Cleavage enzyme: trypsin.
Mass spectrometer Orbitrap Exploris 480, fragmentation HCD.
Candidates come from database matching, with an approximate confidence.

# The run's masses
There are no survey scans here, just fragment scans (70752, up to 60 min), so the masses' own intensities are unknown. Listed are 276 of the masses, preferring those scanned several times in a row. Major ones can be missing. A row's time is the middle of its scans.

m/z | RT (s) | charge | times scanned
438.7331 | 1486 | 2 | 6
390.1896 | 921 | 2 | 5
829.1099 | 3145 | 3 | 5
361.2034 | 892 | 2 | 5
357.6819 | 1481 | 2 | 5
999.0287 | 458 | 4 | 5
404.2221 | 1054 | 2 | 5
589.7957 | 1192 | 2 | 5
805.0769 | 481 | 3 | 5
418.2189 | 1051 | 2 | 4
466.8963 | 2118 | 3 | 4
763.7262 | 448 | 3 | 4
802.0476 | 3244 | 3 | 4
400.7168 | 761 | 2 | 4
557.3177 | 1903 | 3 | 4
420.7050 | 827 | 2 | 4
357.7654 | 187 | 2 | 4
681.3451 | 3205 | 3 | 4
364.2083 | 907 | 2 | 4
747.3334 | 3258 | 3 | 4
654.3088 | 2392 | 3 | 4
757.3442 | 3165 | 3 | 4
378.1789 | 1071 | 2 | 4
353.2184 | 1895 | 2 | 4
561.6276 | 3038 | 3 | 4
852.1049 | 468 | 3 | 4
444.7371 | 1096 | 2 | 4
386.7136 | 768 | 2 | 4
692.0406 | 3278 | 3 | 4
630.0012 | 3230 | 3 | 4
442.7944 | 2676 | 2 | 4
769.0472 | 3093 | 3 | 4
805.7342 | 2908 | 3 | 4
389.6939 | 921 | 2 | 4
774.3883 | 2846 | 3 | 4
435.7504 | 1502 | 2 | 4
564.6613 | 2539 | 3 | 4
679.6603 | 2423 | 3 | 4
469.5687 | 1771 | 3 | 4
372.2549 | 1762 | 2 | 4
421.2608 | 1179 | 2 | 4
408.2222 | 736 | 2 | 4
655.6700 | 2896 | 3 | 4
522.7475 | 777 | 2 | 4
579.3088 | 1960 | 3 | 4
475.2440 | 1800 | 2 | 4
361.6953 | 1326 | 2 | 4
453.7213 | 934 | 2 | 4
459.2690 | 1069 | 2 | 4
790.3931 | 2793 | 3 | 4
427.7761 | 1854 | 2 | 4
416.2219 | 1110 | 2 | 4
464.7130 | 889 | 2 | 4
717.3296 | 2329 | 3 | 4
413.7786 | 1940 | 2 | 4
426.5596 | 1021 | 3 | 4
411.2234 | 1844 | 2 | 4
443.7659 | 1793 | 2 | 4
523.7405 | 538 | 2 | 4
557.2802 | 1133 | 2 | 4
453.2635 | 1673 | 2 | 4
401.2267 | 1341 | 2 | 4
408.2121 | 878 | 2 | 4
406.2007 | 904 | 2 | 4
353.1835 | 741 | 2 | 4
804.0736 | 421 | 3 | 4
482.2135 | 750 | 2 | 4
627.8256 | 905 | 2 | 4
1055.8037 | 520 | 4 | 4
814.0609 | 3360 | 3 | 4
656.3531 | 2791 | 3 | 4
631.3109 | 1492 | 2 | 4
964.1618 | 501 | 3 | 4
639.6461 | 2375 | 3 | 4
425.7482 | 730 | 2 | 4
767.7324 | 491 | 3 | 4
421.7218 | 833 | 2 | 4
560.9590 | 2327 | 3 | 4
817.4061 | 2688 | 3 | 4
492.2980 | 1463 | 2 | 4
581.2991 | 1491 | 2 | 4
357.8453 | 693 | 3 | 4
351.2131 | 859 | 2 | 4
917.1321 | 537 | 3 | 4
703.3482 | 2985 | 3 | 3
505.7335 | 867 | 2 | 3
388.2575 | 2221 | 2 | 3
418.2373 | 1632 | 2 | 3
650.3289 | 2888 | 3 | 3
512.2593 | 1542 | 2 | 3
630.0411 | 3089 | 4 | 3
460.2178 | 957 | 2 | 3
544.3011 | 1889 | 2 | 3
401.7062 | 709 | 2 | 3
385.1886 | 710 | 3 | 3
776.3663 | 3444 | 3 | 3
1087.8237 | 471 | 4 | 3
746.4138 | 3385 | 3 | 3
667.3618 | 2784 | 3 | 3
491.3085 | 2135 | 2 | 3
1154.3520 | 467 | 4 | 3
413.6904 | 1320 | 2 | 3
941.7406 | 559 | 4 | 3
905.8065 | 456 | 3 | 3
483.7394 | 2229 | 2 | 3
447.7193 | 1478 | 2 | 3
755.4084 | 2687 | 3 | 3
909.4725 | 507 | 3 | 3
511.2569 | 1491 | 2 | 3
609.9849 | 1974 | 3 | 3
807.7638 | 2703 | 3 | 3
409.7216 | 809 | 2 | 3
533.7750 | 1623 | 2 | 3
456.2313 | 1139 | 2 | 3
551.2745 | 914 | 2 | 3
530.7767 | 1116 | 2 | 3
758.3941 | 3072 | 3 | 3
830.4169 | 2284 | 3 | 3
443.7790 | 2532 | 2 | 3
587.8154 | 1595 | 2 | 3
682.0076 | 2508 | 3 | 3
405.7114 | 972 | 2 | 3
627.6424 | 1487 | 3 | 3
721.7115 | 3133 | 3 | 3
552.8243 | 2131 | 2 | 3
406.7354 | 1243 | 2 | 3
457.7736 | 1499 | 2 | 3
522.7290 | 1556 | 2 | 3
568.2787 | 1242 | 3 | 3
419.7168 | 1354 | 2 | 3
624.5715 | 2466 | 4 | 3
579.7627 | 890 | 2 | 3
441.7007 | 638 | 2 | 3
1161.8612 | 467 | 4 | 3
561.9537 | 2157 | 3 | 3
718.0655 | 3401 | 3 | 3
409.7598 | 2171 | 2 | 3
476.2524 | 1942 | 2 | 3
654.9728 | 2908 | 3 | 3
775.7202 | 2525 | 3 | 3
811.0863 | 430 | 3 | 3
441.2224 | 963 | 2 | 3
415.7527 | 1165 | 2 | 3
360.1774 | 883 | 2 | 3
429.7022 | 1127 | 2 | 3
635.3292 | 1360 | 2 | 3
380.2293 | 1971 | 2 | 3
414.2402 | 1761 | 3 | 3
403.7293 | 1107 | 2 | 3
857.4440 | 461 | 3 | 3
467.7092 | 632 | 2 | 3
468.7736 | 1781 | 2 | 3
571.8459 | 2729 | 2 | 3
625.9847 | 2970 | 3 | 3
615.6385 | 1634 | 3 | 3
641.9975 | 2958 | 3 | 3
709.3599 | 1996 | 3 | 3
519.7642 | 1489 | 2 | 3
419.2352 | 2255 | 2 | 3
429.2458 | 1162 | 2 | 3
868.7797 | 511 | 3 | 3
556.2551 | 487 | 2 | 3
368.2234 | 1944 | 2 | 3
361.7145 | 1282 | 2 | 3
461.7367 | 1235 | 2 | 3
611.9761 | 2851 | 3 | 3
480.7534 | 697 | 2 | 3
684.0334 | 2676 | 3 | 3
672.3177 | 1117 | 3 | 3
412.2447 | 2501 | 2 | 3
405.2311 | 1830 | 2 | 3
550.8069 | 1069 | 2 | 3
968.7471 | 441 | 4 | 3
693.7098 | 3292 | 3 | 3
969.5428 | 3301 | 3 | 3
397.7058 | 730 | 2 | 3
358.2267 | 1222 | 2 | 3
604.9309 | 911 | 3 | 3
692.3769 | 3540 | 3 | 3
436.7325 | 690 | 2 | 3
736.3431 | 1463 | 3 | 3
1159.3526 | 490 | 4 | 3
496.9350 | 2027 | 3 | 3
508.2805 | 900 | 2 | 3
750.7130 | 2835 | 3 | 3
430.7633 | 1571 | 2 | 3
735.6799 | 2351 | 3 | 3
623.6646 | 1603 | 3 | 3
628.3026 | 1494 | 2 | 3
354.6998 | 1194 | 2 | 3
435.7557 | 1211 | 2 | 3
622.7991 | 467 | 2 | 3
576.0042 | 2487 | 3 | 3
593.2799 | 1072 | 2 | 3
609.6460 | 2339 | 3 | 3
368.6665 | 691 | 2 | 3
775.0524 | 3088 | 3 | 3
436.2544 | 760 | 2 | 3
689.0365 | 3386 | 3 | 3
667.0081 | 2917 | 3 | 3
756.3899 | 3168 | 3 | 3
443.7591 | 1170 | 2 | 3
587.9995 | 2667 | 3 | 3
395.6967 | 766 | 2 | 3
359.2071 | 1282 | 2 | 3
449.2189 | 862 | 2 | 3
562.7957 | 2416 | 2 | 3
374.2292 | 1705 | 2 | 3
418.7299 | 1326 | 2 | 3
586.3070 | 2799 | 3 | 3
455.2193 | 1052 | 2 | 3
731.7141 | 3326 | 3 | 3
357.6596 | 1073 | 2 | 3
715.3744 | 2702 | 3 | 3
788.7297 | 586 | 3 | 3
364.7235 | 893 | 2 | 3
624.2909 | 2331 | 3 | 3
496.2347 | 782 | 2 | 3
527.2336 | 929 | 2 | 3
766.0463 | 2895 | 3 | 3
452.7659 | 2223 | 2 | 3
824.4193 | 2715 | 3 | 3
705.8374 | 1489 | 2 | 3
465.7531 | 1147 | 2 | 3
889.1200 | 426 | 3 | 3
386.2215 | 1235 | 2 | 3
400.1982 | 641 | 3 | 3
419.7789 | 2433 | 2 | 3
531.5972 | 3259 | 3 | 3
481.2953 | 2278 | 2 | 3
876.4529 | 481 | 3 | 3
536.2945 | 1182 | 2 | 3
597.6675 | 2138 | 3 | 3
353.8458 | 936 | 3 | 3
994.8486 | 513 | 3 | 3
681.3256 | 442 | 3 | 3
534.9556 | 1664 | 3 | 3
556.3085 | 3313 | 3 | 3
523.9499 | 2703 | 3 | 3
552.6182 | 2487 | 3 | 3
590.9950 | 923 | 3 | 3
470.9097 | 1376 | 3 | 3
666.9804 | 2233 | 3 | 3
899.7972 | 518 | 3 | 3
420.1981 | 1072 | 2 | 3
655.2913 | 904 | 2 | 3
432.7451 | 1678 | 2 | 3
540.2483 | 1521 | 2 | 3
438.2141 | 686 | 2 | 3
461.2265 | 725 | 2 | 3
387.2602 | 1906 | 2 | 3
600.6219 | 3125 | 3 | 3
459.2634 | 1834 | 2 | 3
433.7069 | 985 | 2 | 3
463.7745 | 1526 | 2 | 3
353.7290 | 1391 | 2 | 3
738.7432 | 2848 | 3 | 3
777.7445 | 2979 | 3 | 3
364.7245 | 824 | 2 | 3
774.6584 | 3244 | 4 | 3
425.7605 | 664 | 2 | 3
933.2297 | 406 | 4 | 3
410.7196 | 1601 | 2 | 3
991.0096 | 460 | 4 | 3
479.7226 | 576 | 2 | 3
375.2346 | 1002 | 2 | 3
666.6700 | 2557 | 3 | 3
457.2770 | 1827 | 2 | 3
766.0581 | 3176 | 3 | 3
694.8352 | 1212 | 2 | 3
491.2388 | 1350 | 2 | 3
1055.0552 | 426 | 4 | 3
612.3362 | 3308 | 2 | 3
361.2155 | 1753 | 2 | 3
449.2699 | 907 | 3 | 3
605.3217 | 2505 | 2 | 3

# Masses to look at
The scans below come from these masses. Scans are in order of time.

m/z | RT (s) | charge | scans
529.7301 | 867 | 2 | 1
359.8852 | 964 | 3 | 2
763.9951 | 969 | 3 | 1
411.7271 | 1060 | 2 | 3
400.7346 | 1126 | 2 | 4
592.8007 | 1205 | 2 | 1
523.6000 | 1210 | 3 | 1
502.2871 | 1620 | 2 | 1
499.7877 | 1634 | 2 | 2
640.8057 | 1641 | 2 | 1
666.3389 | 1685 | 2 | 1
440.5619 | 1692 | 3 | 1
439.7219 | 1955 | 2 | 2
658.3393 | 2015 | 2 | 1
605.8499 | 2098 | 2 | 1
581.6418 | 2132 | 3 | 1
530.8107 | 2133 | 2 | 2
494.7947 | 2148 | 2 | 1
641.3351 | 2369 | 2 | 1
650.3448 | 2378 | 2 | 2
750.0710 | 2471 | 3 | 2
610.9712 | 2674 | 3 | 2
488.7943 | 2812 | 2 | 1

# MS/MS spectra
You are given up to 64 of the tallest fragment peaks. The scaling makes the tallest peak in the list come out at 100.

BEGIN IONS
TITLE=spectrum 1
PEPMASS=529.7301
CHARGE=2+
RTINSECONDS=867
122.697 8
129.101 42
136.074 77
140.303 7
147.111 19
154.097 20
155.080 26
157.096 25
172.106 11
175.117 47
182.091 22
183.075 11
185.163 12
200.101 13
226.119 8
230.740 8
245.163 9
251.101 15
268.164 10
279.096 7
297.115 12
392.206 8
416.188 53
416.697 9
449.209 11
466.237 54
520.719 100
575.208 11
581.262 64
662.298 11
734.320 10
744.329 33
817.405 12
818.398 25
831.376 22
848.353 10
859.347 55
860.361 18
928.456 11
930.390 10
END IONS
Fragment ions: y1 +R = 175.12; y3 +YQ = 466.24; y4 +D = 581.26; y5 +Y = 744.33; y6 +D = 859.35; y7 +A = 930.39; b2 +QA = 200.10; y3-NH3 = 449.21; b2-H2O = 182.09; b2-NH3 = 183.08; b3-H2O = 297.12; b5-H2O = 575.21; a2 = 172.11; precursor-H2O^2 = 520.72; internal DY-CO = 251.10; internal DY = 279.10; immonium Y = 136.07
Match: QADYDYQR [very high]

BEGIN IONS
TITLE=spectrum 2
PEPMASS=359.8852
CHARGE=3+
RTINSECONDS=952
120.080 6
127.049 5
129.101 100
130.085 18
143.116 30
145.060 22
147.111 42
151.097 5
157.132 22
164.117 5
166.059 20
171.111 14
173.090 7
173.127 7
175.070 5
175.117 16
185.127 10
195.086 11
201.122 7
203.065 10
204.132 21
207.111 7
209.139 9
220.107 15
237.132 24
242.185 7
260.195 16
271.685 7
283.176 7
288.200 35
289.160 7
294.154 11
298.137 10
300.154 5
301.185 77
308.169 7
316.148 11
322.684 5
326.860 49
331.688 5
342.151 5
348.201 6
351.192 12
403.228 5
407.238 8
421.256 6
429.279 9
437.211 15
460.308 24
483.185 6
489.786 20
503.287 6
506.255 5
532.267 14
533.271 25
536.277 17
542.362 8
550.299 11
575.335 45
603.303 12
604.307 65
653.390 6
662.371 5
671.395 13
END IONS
Fragment ions: y1 +K = 147.11; y2 +G = 204.13; y3 +P = 301.19; y3^2 = 151.10; y4 +K = 429.28; y5 +L = 542.36; y5^2 = 271.69; y6 +E = 671.40; y8^2 +GI = 421.26; y9^2 +H = 489.79; y9^3 = 326.86; b2 +VH = 237.13; b3 +G = 294.15; b4 +I = 407.24; b5 +E = 536.28; y1-H2O = 129.10; y1-NH3 = 130.09; y3-H2O = 283.18; y6-H2O = 653.39; a2 = 209.14; internal GIE = 300.15; internal HGI = 308.17; internal HGIE = 437.21
Match: VHGIELKPGK [very high]

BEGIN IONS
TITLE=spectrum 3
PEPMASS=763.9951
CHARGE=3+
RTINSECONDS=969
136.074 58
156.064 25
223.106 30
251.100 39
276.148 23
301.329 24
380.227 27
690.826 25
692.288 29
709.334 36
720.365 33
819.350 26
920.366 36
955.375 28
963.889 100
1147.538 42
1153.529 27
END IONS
Fragment ions: y7 = 709.33; y16^2 = 819.35; y18^2 +SD = 920.37; y19^2 +S = 963.89; b2 +YS = 251.10; y19-NH3^2 = 955.38; a2 = 223.11; immonium Y = 136.07
Match: YSISSDNSDTTDSHATSTSASR [low]

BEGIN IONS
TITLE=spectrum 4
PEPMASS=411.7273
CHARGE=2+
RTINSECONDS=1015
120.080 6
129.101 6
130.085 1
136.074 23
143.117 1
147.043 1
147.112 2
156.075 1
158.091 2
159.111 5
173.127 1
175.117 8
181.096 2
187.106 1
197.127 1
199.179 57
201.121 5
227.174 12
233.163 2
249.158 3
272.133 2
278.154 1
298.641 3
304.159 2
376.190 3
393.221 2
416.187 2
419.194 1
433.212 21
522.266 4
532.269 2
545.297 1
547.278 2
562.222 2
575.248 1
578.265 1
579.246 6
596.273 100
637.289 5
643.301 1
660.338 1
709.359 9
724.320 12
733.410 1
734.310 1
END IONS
Fragment ions: y1 +R = 175.12; y3 +SN = 376.19; y4 +G = 433.21; y5 +Y = 596.27; y5^2 = 298.64; y6 +I = 709.36; b2 +LI = 227.17; y1-NH3 = 158.09; y2-NH3 = 272.13; y4-NH3 = 416.19; y5-H2O = 578.27; y5-NH3 = 579.25; a2 = 199.18; immonium Y = 136.07
Match: LIYGSNR [high]

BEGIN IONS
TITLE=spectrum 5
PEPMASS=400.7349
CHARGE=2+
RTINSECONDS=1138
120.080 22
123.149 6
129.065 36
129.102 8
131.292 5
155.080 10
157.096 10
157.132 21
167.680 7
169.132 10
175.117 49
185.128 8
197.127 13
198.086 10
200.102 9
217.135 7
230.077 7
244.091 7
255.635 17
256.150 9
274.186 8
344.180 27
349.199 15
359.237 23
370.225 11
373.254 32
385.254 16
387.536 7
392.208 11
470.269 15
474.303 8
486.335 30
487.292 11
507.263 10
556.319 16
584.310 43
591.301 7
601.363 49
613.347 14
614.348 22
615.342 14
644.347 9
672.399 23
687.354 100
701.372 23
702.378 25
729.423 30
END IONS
Fragment ions: no ion series assigned
Match: unassigned

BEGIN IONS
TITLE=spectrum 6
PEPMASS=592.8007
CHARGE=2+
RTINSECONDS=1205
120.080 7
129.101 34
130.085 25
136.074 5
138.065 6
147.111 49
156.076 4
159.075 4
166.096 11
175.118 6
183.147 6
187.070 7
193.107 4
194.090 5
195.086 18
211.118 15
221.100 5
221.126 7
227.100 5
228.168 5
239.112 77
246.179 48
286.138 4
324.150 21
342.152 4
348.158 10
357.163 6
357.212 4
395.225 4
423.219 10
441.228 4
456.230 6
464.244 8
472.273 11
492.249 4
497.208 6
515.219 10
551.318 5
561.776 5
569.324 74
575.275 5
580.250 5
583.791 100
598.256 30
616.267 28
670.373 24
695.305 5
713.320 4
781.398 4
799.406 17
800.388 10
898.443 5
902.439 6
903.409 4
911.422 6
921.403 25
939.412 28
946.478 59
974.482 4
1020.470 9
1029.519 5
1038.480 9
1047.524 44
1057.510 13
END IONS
Fragment ions: y1 +K = 147.11; y2 +V = 246.18; y4 +PE = 472.27; y5 +P = 569.32; y6 +T = 670.37; y7 +E = 799.41; y8 +F = 946.48; y9 +T = 1047.52; b2 +HT = 239.11; b4 +FE = 515.22; b5 +T = 616.27; b6 +P = 713.32; b6^2 = 357.16; b8 +PE = 939.41; b9 +V = 1038.48; y1-H2O = 129.10; y1-NH3 = 130.09; y2-H2O = 228.17; y3-H2O = 357.21; y5-H2O = 551.32; y7-H2O = 781.40; y9-H2O = 1029.52; b2-H2O = 221.10; b4-H2O = 497.21; b5-H2O = 598.26; b6-H2O = 695.31; b6-H2O^2 = 348.16; b8-H2O = 921.40; b9-H2O = 1020.47; a2 = 211.12; a8 = 911.42; precursor-H2O^2 = 583.79; internal PE = 227.10; internal PPE = 324.15; internal PPEV = 423.22; immonium F = 120.08
Match: HTFETPPEVK [very high]

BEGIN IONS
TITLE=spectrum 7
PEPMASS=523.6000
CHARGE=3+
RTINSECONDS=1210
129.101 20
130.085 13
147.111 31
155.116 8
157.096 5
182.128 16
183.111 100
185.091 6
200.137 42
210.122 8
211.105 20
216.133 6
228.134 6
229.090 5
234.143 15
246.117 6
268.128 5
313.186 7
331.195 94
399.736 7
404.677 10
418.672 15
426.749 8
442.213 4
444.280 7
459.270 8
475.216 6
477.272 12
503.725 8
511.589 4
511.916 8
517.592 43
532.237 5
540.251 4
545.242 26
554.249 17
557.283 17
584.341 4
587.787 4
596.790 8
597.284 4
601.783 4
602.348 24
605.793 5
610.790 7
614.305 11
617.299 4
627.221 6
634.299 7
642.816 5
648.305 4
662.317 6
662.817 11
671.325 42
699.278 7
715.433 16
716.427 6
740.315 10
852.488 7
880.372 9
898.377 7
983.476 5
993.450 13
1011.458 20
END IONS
Fragment ions: y1 +K = 147.11; y2 +S = 234.14; y3 +P = 331.20; y4 +I = 444.28; y6 +GT = 602.35; y7 +L = 715.43; y8 +H = 852.49; y8^2 = 426.75; y9^2 +T = 477.27; y10^2 +C(cam) = 557.28; y11^2 +N = 614.31; y12^2 +G = 642.82; y13^2 +G = 671.33; b2 +QV = 228.13; y1-H2O = 129.10; y1-NH3 = 130.09; y2-H2O = 216.13; y3-H2O = 313.19; y3-H2O^2 = 157.10; y6-H2O = 584.34; y11-NH3^2 = 605.79; y12-NH3^2 = 634.30; y13-H2O^2 = 662.32; y13-NH3^2 = 662.82; b2-H2O = 210.12; b2-NH3 = 211.11; b3-NH3 = 268.13; b7-H2O = 699.28; b8-H2O^2 = 418.67; b9-H2O^2 = 475.22; b10-H2O^2 = 503.73; b11-H2O^2 = 554.25; b12-H2O^2 = 610.79; a2 = 200.14; precursor-H2O^3 = 517.59; internal PS = 185.09; internal GGN = 229.09
Match: QVGGNC(cam)THLGTIPSK [very high]

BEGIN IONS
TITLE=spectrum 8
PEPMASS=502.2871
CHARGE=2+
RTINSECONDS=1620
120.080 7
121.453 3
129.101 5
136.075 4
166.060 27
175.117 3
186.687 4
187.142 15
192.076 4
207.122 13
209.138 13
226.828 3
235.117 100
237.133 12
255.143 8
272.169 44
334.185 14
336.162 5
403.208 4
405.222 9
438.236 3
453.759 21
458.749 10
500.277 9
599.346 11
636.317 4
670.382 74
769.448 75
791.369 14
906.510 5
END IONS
Fragment ions: y1 +R = 175.12; y2 +P = 272.17; y4 +VE = 500.28; y5 +V = 599.35; y6 +A = 670.38; y7 +V = 769.45; y8 +H = 906.51; y8^2 = 453.76; b2 +PH = 235.12; b3 +V = 334.19; b4 +A = 405.22; y2-NH3 = 255.14; a2 = 207.12; internal HV-CO = 209.14; internal HV = 237.13
Match: PHVAVVEPR [very high]

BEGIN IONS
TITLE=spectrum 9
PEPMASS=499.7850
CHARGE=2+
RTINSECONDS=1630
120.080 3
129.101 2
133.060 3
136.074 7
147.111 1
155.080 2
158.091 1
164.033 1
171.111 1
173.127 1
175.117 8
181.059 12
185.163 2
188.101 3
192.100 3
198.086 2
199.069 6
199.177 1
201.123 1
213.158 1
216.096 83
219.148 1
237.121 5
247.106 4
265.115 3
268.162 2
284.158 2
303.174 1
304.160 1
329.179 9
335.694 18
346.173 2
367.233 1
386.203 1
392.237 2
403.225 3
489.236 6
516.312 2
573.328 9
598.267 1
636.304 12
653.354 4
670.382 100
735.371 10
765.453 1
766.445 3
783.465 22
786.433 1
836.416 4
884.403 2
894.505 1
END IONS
Fragment ions: y1 +R = 175.12; y2 +Q(deam) = 304.16; y3 +V = 403.23; y4 +I = 516.31; y5 +G = 573.33; y6 +P = 670.38; y6^2 = 335.69; y7 +L = 783.47; y7^2 = 392.24; b2 +SQ = 216.10; b3 +L = 329.18; y1-NH3 = 158.09; y3-NH3 = 386.20; y6-NH3 = 653.35; y7-NH3 = 766.45; b2-H2O = 198.09; b2-NH3 = 199.07; a2 = 188.10; internal PG = 155.08; internal GI = 171.11; internal IV-CO = 185.16; internal IV = 213.16; internal LPG = 268.16; internal PGIV = 367.23
Match: SQLPGIVQ(deam)R [very high]

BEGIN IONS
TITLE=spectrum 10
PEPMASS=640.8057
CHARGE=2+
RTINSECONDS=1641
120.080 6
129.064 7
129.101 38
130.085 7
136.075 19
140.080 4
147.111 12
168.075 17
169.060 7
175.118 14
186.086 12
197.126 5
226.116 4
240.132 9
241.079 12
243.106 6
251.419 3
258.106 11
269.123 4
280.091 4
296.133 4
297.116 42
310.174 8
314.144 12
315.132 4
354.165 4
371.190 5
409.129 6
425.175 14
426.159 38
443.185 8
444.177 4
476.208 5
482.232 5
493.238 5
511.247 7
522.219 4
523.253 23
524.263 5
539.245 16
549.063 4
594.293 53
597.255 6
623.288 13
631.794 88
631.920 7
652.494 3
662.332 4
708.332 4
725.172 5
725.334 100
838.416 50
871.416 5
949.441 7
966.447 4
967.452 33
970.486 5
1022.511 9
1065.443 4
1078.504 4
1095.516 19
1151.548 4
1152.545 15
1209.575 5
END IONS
Fragment ions: y1 +R = 175.12; y4 +SNF = 523.25; y5 +A = 594.29; y6 +M = 725.33; y7 +I = 838.42; y8 +E = 967.45; y9 +Q = 1095.52; y10 +G = 1152.55; b2 +QG = 186.09; b3 +Q = 314.14; b4 +E = 443.19; y6-H2O^2 = 354.17; y8-H2O = 949.44; b2-H2O = 168.08; b2-NH3 = 169.06; b3-H2O = 296.13; b3-NH3 = 297.12; b4-H2O = 425.18; b4-NH3 = 426.16; b5-NH3 = 539.25; precursor-H2O^2 = 631.79; internal QE = 258.11; internal QEI = 371.19; immonium F = 120.08
Match: QGQEIMASNFR [very high]
Likely co-fragmented peptide: KESYSIYVYK (2+, m/z 640.33): y1 = 147.11; y2 = 310.17; b7 = 871.42; b8 = 970.49; y8 = 1022.51; y9 = 1151.55

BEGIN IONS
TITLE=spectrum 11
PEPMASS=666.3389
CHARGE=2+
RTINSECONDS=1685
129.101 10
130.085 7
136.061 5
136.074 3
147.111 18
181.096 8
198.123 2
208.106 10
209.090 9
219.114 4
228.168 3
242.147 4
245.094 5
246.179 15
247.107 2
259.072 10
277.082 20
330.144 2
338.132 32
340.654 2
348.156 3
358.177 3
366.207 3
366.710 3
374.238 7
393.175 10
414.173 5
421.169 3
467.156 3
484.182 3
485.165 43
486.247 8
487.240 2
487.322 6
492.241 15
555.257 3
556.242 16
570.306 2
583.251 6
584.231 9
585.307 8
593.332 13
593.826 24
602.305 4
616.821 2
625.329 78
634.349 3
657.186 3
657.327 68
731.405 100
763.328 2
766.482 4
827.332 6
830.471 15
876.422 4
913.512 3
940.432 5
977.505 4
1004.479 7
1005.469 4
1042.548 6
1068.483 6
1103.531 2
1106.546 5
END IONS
Fragment ions: y1 +K = 147.11; y2 +V = 246.18; y3 +Q = 374.24; y4 +L = 487.32; y5 +M(ox) = 634.35; y6 +P = 731.41; y6^2 = 366.21; y7 +V = 830.47; y8 +M(ox) = 977.51; y9 +E = 1106.55; y10^2 +P = 602.31; y1-H2O = 129.10; y1-NH3 = 130.09; y2-H2O = 228.17; y8-CH4SO = 913.51; y9-CH4SO = 1042.55; y10-CH4SO^2 = 570.31; b2-H2O = 208.11; b2-NH3 = 209.09; b3-NH3 = 338.13; b4-H2O = 484.18; b4-NH3 = 485.17; b5-H2O = 583.25; b5-NH3 = 584.23; b7-H2O = 827.33; b9-H2O = 1068.48; a2 = 198.12; precursor-H2O^2 = 657.33; internal M(ox)V-CO = 219.11; internal LQ = 242.15; internal PM(ox) = 245.09; internal M(ox)V = 247.11; internal EM(ox)-H2O = 259.07; internal EM(ox) = 277.08; internal PM(ox)L = 358.18
Match: QPEM(ox)VPM(ox)LQVK [very high]

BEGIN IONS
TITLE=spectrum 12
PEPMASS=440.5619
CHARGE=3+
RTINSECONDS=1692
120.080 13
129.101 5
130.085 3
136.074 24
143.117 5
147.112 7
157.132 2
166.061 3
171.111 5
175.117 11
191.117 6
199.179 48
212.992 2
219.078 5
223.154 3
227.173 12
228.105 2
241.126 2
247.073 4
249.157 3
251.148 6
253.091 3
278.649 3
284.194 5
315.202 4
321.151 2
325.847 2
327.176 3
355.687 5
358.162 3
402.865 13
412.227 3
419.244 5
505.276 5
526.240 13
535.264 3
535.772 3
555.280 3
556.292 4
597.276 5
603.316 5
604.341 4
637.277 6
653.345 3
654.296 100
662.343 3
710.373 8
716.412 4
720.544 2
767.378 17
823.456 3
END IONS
Fragment ions: y1 +R = 175.12; y3 +ML = 419.24; y4 +H = 556.29; y4^2 = 278.65; y5 +P = 653.35; y5^2 = 327.18; y6 +G = 710.37; y6^2 = 355.69; y7 +L = 823.46; y7^2 = 412.23; y9^2 +DM = 535.26; y10^3 +H = 402.87; b2 +LH = 251.15; a2 = 223.15
Match: LHDMLGPHMLR [high]

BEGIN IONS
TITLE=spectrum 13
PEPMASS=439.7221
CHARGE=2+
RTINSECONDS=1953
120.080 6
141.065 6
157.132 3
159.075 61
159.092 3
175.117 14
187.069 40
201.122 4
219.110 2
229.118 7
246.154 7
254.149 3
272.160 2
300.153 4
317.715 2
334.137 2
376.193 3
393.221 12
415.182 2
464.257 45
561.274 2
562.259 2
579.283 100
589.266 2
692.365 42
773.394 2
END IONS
Fragment ions: y1 +R = 175.12; y2 +A = 246.15; y3 +F = 393.22; y4 +A = 464.26; y5 +D = 579.28; y6 +L = 692.37; b2 +DA = 187.07; b3 +L = 300.15; b4 +D = 415.18; y3-NH3 = 376.19; y5-H2O = 561.27; y5-NH3 = 562.26; a2 = 159.08; a3 = 272.16; internal LD-CO = 201.12; internal AF = 219.11; internal LD = 229.12; internal DAF = 334.14; immonium F = 120.08
Match: DALDAFAR [very high]

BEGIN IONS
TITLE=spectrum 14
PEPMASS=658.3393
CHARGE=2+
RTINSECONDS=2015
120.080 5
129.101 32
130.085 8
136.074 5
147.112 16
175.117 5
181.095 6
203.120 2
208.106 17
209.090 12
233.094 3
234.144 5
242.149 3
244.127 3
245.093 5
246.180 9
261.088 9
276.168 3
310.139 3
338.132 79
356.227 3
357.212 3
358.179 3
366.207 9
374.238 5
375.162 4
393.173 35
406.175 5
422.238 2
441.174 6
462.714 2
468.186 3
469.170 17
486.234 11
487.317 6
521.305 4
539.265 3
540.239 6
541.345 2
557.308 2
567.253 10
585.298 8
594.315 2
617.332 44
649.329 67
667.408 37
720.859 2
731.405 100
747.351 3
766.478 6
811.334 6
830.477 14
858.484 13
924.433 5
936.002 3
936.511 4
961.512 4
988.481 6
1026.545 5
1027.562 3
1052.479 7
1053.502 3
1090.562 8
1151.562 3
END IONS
Compared with scan 11, this peptide measures about 16.00 Da lighter. Recurring here: scan 11's y1, y2, y3, y4, y6, y6^2 and y7. Shifted by that mass, divided by the ion's charge: that scan's y8 to 961.51, y9 to 1090.56, y10^2 to 594.32.
Fragment ions: y1 +K = 147.11; y2 +V = 246.18; y3 +Q = 374.24; y4 +L = 487.32; y6 +PM(ox) = 731.41; y6^2 = 366.21; y7 +V = 830.48; y8 +M = 961.51; y9 +E = 1090.56; y10^2 +P = 594.32; y1-H2O = 129.10; y1-NH3 = 130.09; y3-H2O = 356.23; y3-NH3 = 357.21; y5-NH3 = 617.33; y6-CH4SO = 667.41; y7-CH4SO = 766.48; y10-H2O^2 = 585.30; b2-H2O = 208.11; b2-NH3 = 209.09; b3-NH3 = 338.13; b4-H2O = 468.19; b4-NH3 = 469.17; b5-H2O = 567.25; b7-H2O = 811.33; b8-H2O = 924.43; b9-H2O = 1052.48; b10-H2O = 1151.56; precursor-H2O^2 = 649.33; internal EM-CO = 233.09; internal LQ = 242.15; internal PM(ox) = 245.09; internal EM = 261.09; internal PM(ox)L = 358.18; internal PM(ox)LQ = 486.23
Match: QPEMVPM(ox)LQVK [very high]

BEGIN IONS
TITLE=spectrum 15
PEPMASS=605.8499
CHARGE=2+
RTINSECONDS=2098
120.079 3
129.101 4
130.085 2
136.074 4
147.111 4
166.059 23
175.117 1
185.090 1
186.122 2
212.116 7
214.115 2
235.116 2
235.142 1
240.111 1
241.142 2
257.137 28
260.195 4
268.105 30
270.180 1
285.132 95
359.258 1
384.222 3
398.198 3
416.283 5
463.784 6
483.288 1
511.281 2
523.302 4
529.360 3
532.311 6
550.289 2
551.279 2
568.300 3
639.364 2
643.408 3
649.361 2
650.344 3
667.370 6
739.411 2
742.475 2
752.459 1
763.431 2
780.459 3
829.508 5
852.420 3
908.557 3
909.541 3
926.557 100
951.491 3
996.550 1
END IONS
Fragment ions: y1 +K = 147.11; y2 +L = 260.20; y3 +V = 359.26; y4 +G = 416.28; y5 +L = 529.36; y6 +N = 643.41; y7 +V = 742.48; y8 +S = 829.51; y9 +P = 926.56; y9^2 = 463.78; y10^2 +H = 532.31; b2 +FH = 285.13; b8 = 852.42; b9 +V = 951.49; y1-H2O = 129.10; y1-NH3 = 130.09; y10-H2O^2 = 523.30; a2 = 257.14; internal PS = 185.09; internal VN-CO = 186.12; internal VN = 214.12; internal HP = 235.12; internal LGV = 270.18; internal VNLG = 384.22; internal PSVN = 398.20; internal PSVNL = 511.28; internal PSVNLG = 568.30; immonium F = 120.08
Match: FHPSVNLGVLK [very high]

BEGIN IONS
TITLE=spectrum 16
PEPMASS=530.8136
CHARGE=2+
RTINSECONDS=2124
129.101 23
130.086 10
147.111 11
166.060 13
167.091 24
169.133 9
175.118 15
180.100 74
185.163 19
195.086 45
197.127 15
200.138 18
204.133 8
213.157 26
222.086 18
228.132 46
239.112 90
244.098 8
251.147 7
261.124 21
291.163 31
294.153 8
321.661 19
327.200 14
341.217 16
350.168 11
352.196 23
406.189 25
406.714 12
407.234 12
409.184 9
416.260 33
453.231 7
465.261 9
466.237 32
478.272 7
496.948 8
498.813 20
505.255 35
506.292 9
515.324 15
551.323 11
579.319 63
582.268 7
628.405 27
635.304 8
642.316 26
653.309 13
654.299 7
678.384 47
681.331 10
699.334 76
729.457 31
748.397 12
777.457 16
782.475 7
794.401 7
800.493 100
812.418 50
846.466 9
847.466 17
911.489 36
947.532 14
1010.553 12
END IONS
Fragment ions: y1 +R = 175.12; y4 +GAL = 416.26; y5 +V = 515.32; y6 +L = 628.41; y7 +T = 729.46; y8 +A = 800.49; y9 +M(ox) = 947.53; b2 +LM(ox) = 261.12; y8-H2O = 782.48; y9-H2O^2 = 465.26; b2-CH4SO = 197.13; precursor-CH4SO^2 = 498.81
Match: LM(ox)ATLVGALR [very high]

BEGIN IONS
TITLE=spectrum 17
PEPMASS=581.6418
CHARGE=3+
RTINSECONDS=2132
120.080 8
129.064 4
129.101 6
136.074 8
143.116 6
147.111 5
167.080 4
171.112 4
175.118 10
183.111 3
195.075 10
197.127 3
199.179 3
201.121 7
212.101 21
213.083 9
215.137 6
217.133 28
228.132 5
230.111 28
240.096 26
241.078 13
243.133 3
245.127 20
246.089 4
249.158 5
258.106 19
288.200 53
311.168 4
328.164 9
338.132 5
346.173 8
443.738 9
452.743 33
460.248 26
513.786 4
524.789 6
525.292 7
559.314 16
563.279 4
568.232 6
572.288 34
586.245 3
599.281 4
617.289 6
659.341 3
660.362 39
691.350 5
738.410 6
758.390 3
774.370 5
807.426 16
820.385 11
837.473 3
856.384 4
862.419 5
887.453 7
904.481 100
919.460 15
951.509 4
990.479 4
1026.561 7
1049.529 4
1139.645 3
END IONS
Fragment ions: y1 +K = 147.11; y9 = 1026.56; y9^2 = 513.79; y10 +I = 1139.65; y13^2 +MNM = 758.39; b2 +IN = 228.13; b7 = 774.37; b8 +L = 887.45; y1-H2O = 129.10; b5-H2O = 586.25
Match: INMNMIGLDNRPQVK [high]

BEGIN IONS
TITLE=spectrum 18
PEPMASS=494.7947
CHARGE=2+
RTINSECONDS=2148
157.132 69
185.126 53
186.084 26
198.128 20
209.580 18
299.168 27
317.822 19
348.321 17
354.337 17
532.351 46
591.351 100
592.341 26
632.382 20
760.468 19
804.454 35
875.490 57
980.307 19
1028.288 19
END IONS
Fragment ions: y5 = 591.35; y7 +NV = 804.45; y8 +A = 875.49; b2 +IA = 185.13; b3 +N = 299.17; a2 = 157.13; internal AN = 186.08
Match: IANVPSFIK [very high]

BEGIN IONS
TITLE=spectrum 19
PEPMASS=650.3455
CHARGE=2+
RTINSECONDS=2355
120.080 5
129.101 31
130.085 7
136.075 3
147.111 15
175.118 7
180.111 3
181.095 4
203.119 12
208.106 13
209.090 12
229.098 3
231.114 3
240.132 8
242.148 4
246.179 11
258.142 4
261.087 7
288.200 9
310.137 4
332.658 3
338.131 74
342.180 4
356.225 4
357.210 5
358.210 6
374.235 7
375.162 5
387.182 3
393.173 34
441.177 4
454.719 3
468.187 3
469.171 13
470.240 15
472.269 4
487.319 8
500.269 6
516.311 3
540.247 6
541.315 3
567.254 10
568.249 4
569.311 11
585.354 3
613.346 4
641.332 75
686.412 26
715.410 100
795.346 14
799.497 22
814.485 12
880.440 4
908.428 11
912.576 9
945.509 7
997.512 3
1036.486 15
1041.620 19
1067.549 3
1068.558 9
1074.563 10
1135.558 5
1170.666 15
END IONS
Compared with scan 14, this peptide measures about 15.99 Da lighter. Recurring here: scan 14's y1, y2, y3 and y4. Shifted by that mass, divided by the ion's charge: that scan's y6 to 715.41, y6^2 to 358.21, y7 to 814.49, y8 to 945.51, y9 to 1074.56.
Fragment ions: y1 +K = 147.11; y2 +V = 246.18; y3 +Q = 374.24; y4 +L = 487.32; y6 +PM = 715.41; y6^2 = 358.21; y7 +V = 814.49; y8 +M = 945.51; y9 +E = 1074.56; y1-H2O = 129.10; y1-NH3 = 130.09; y3-H2O = 356.23; y3-NH3 = 357.21; b2-H2O = 208.11; b2-NH3 = 209.09; b3-NH3 = 338.13; b4-H2O = 468.19; b4-NH3 = 469.17; b5-H2O = 567.25; b7-H2O = 795.35; b8-H2O = 908.43; b9-H2O = 1036.49; b10-H2O = 1135.56; precursor-H2O^2 = 641.33; internal MV-CO = 203.12; internal PM = 229.10; internal MV = 231.11; internal LQ = 242.15; internal EM = 261.09; internal PML = 342.18; internal PMLQ = 470.24
Match: QPEMVPMLQVK [very high]

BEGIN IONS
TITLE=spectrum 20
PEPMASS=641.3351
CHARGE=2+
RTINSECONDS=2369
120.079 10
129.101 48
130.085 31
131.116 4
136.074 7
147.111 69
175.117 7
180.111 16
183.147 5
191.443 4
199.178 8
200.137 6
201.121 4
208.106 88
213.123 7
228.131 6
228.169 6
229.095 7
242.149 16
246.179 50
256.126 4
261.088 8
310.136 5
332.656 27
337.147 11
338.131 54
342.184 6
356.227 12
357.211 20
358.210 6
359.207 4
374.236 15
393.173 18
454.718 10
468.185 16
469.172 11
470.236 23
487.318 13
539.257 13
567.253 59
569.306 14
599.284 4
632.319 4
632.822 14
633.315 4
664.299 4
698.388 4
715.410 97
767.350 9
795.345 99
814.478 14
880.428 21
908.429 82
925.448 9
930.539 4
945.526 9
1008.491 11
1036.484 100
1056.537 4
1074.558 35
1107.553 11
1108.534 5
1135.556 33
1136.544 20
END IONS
Fragment ions: no ion series assigned
Match: not identified

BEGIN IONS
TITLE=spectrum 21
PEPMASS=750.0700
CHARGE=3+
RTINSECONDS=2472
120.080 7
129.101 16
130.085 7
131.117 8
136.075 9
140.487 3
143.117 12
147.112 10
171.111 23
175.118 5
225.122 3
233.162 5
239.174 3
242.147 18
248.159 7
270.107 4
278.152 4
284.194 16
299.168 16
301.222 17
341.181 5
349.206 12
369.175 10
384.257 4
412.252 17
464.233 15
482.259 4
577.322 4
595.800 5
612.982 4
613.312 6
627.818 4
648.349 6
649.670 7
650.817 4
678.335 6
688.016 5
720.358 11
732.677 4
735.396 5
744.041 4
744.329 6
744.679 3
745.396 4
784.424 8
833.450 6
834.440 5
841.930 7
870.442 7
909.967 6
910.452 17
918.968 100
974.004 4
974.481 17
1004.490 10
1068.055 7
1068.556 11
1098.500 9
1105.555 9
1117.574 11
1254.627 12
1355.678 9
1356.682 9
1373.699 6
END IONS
Fragment ions: no ion series assigned
Match: no reliable match

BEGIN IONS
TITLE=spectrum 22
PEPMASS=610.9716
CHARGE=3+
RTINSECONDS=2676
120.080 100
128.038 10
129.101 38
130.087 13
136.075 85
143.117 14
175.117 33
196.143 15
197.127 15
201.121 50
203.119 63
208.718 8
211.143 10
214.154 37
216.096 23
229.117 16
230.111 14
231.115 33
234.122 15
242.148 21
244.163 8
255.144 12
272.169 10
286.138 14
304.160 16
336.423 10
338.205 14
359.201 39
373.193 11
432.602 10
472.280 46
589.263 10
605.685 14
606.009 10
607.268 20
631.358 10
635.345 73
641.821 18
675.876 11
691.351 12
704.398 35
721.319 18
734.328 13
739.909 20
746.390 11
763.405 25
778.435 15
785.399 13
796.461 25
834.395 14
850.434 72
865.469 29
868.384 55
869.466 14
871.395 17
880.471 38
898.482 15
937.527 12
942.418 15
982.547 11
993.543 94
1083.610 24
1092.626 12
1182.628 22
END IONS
Fragment ions: y1 +R = 175.12; y2 +P = 272.17; y3 +S = 359.20; y4 +L = 472.28; y5 +Y = 635.35; y6 +Q = 763.41; y7 +S = 850.43; y13^2 = 785.40; b7 = 868.38; y2-NH3 = 255.14; a2 = 234.12; immonium F = 120.08; immonium Y = 136.08
Match: NFKDESFISQYLSPR [very high]

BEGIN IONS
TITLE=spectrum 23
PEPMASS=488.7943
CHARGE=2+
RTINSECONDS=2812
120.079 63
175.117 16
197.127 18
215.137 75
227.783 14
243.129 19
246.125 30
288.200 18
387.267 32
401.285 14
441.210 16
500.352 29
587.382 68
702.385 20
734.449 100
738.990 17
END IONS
Fragment ions: y1 +R = 175.12; y2 +L = 288.20; y3 +V = 387.27; y4 +L = 500.35; y5 +S = 587.38; y6 +F = 734.45; b2 +EI = 243.13; a2 = 215.14; immonium F = 120.08
Match: EIFSLVLR [very high]

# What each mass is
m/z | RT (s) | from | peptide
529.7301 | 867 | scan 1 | QADYDYQR
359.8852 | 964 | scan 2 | VHGIELKPGK
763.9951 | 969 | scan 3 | YSISSDNSDTTDSHATSTSASR (uncertain)
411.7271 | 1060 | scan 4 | LIYGSNR
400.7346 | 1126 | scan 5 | unknown
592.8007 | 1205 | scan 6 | HTFETPPEVK
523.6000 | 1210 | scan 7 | QVGGNC(cam)THLGTIPSK
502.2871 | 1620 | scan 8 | PHVAVVEPR
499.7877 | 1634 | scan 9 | SQLPGIVQ(deam)R
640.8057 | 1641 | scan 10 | QGQEIMASNFR
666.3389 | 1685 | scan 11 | QPEM(ox)VPM(ox)LQVK
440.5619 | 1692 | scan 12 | LHDMLGPHMLR
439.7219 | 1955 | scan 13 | DALDAFAR
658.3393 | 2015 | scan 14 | QPEMVPM(ox)LQVK
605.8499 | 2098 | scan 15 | FHPSVNLGVLK
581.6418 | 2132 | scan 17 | INMNMIGLDNRPQVK
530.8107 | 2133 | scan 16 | LM(ox)ATLVGALR
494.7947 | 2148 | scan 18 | IANVPSFIK
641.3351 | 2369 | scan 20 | unknown
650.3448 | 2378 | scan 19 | QPEMVPMLQVK
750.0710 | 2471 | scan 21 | unknown
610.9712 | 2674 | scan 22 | NFKDESFISQYLSPR
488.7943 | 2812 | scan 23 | EIFSLVLR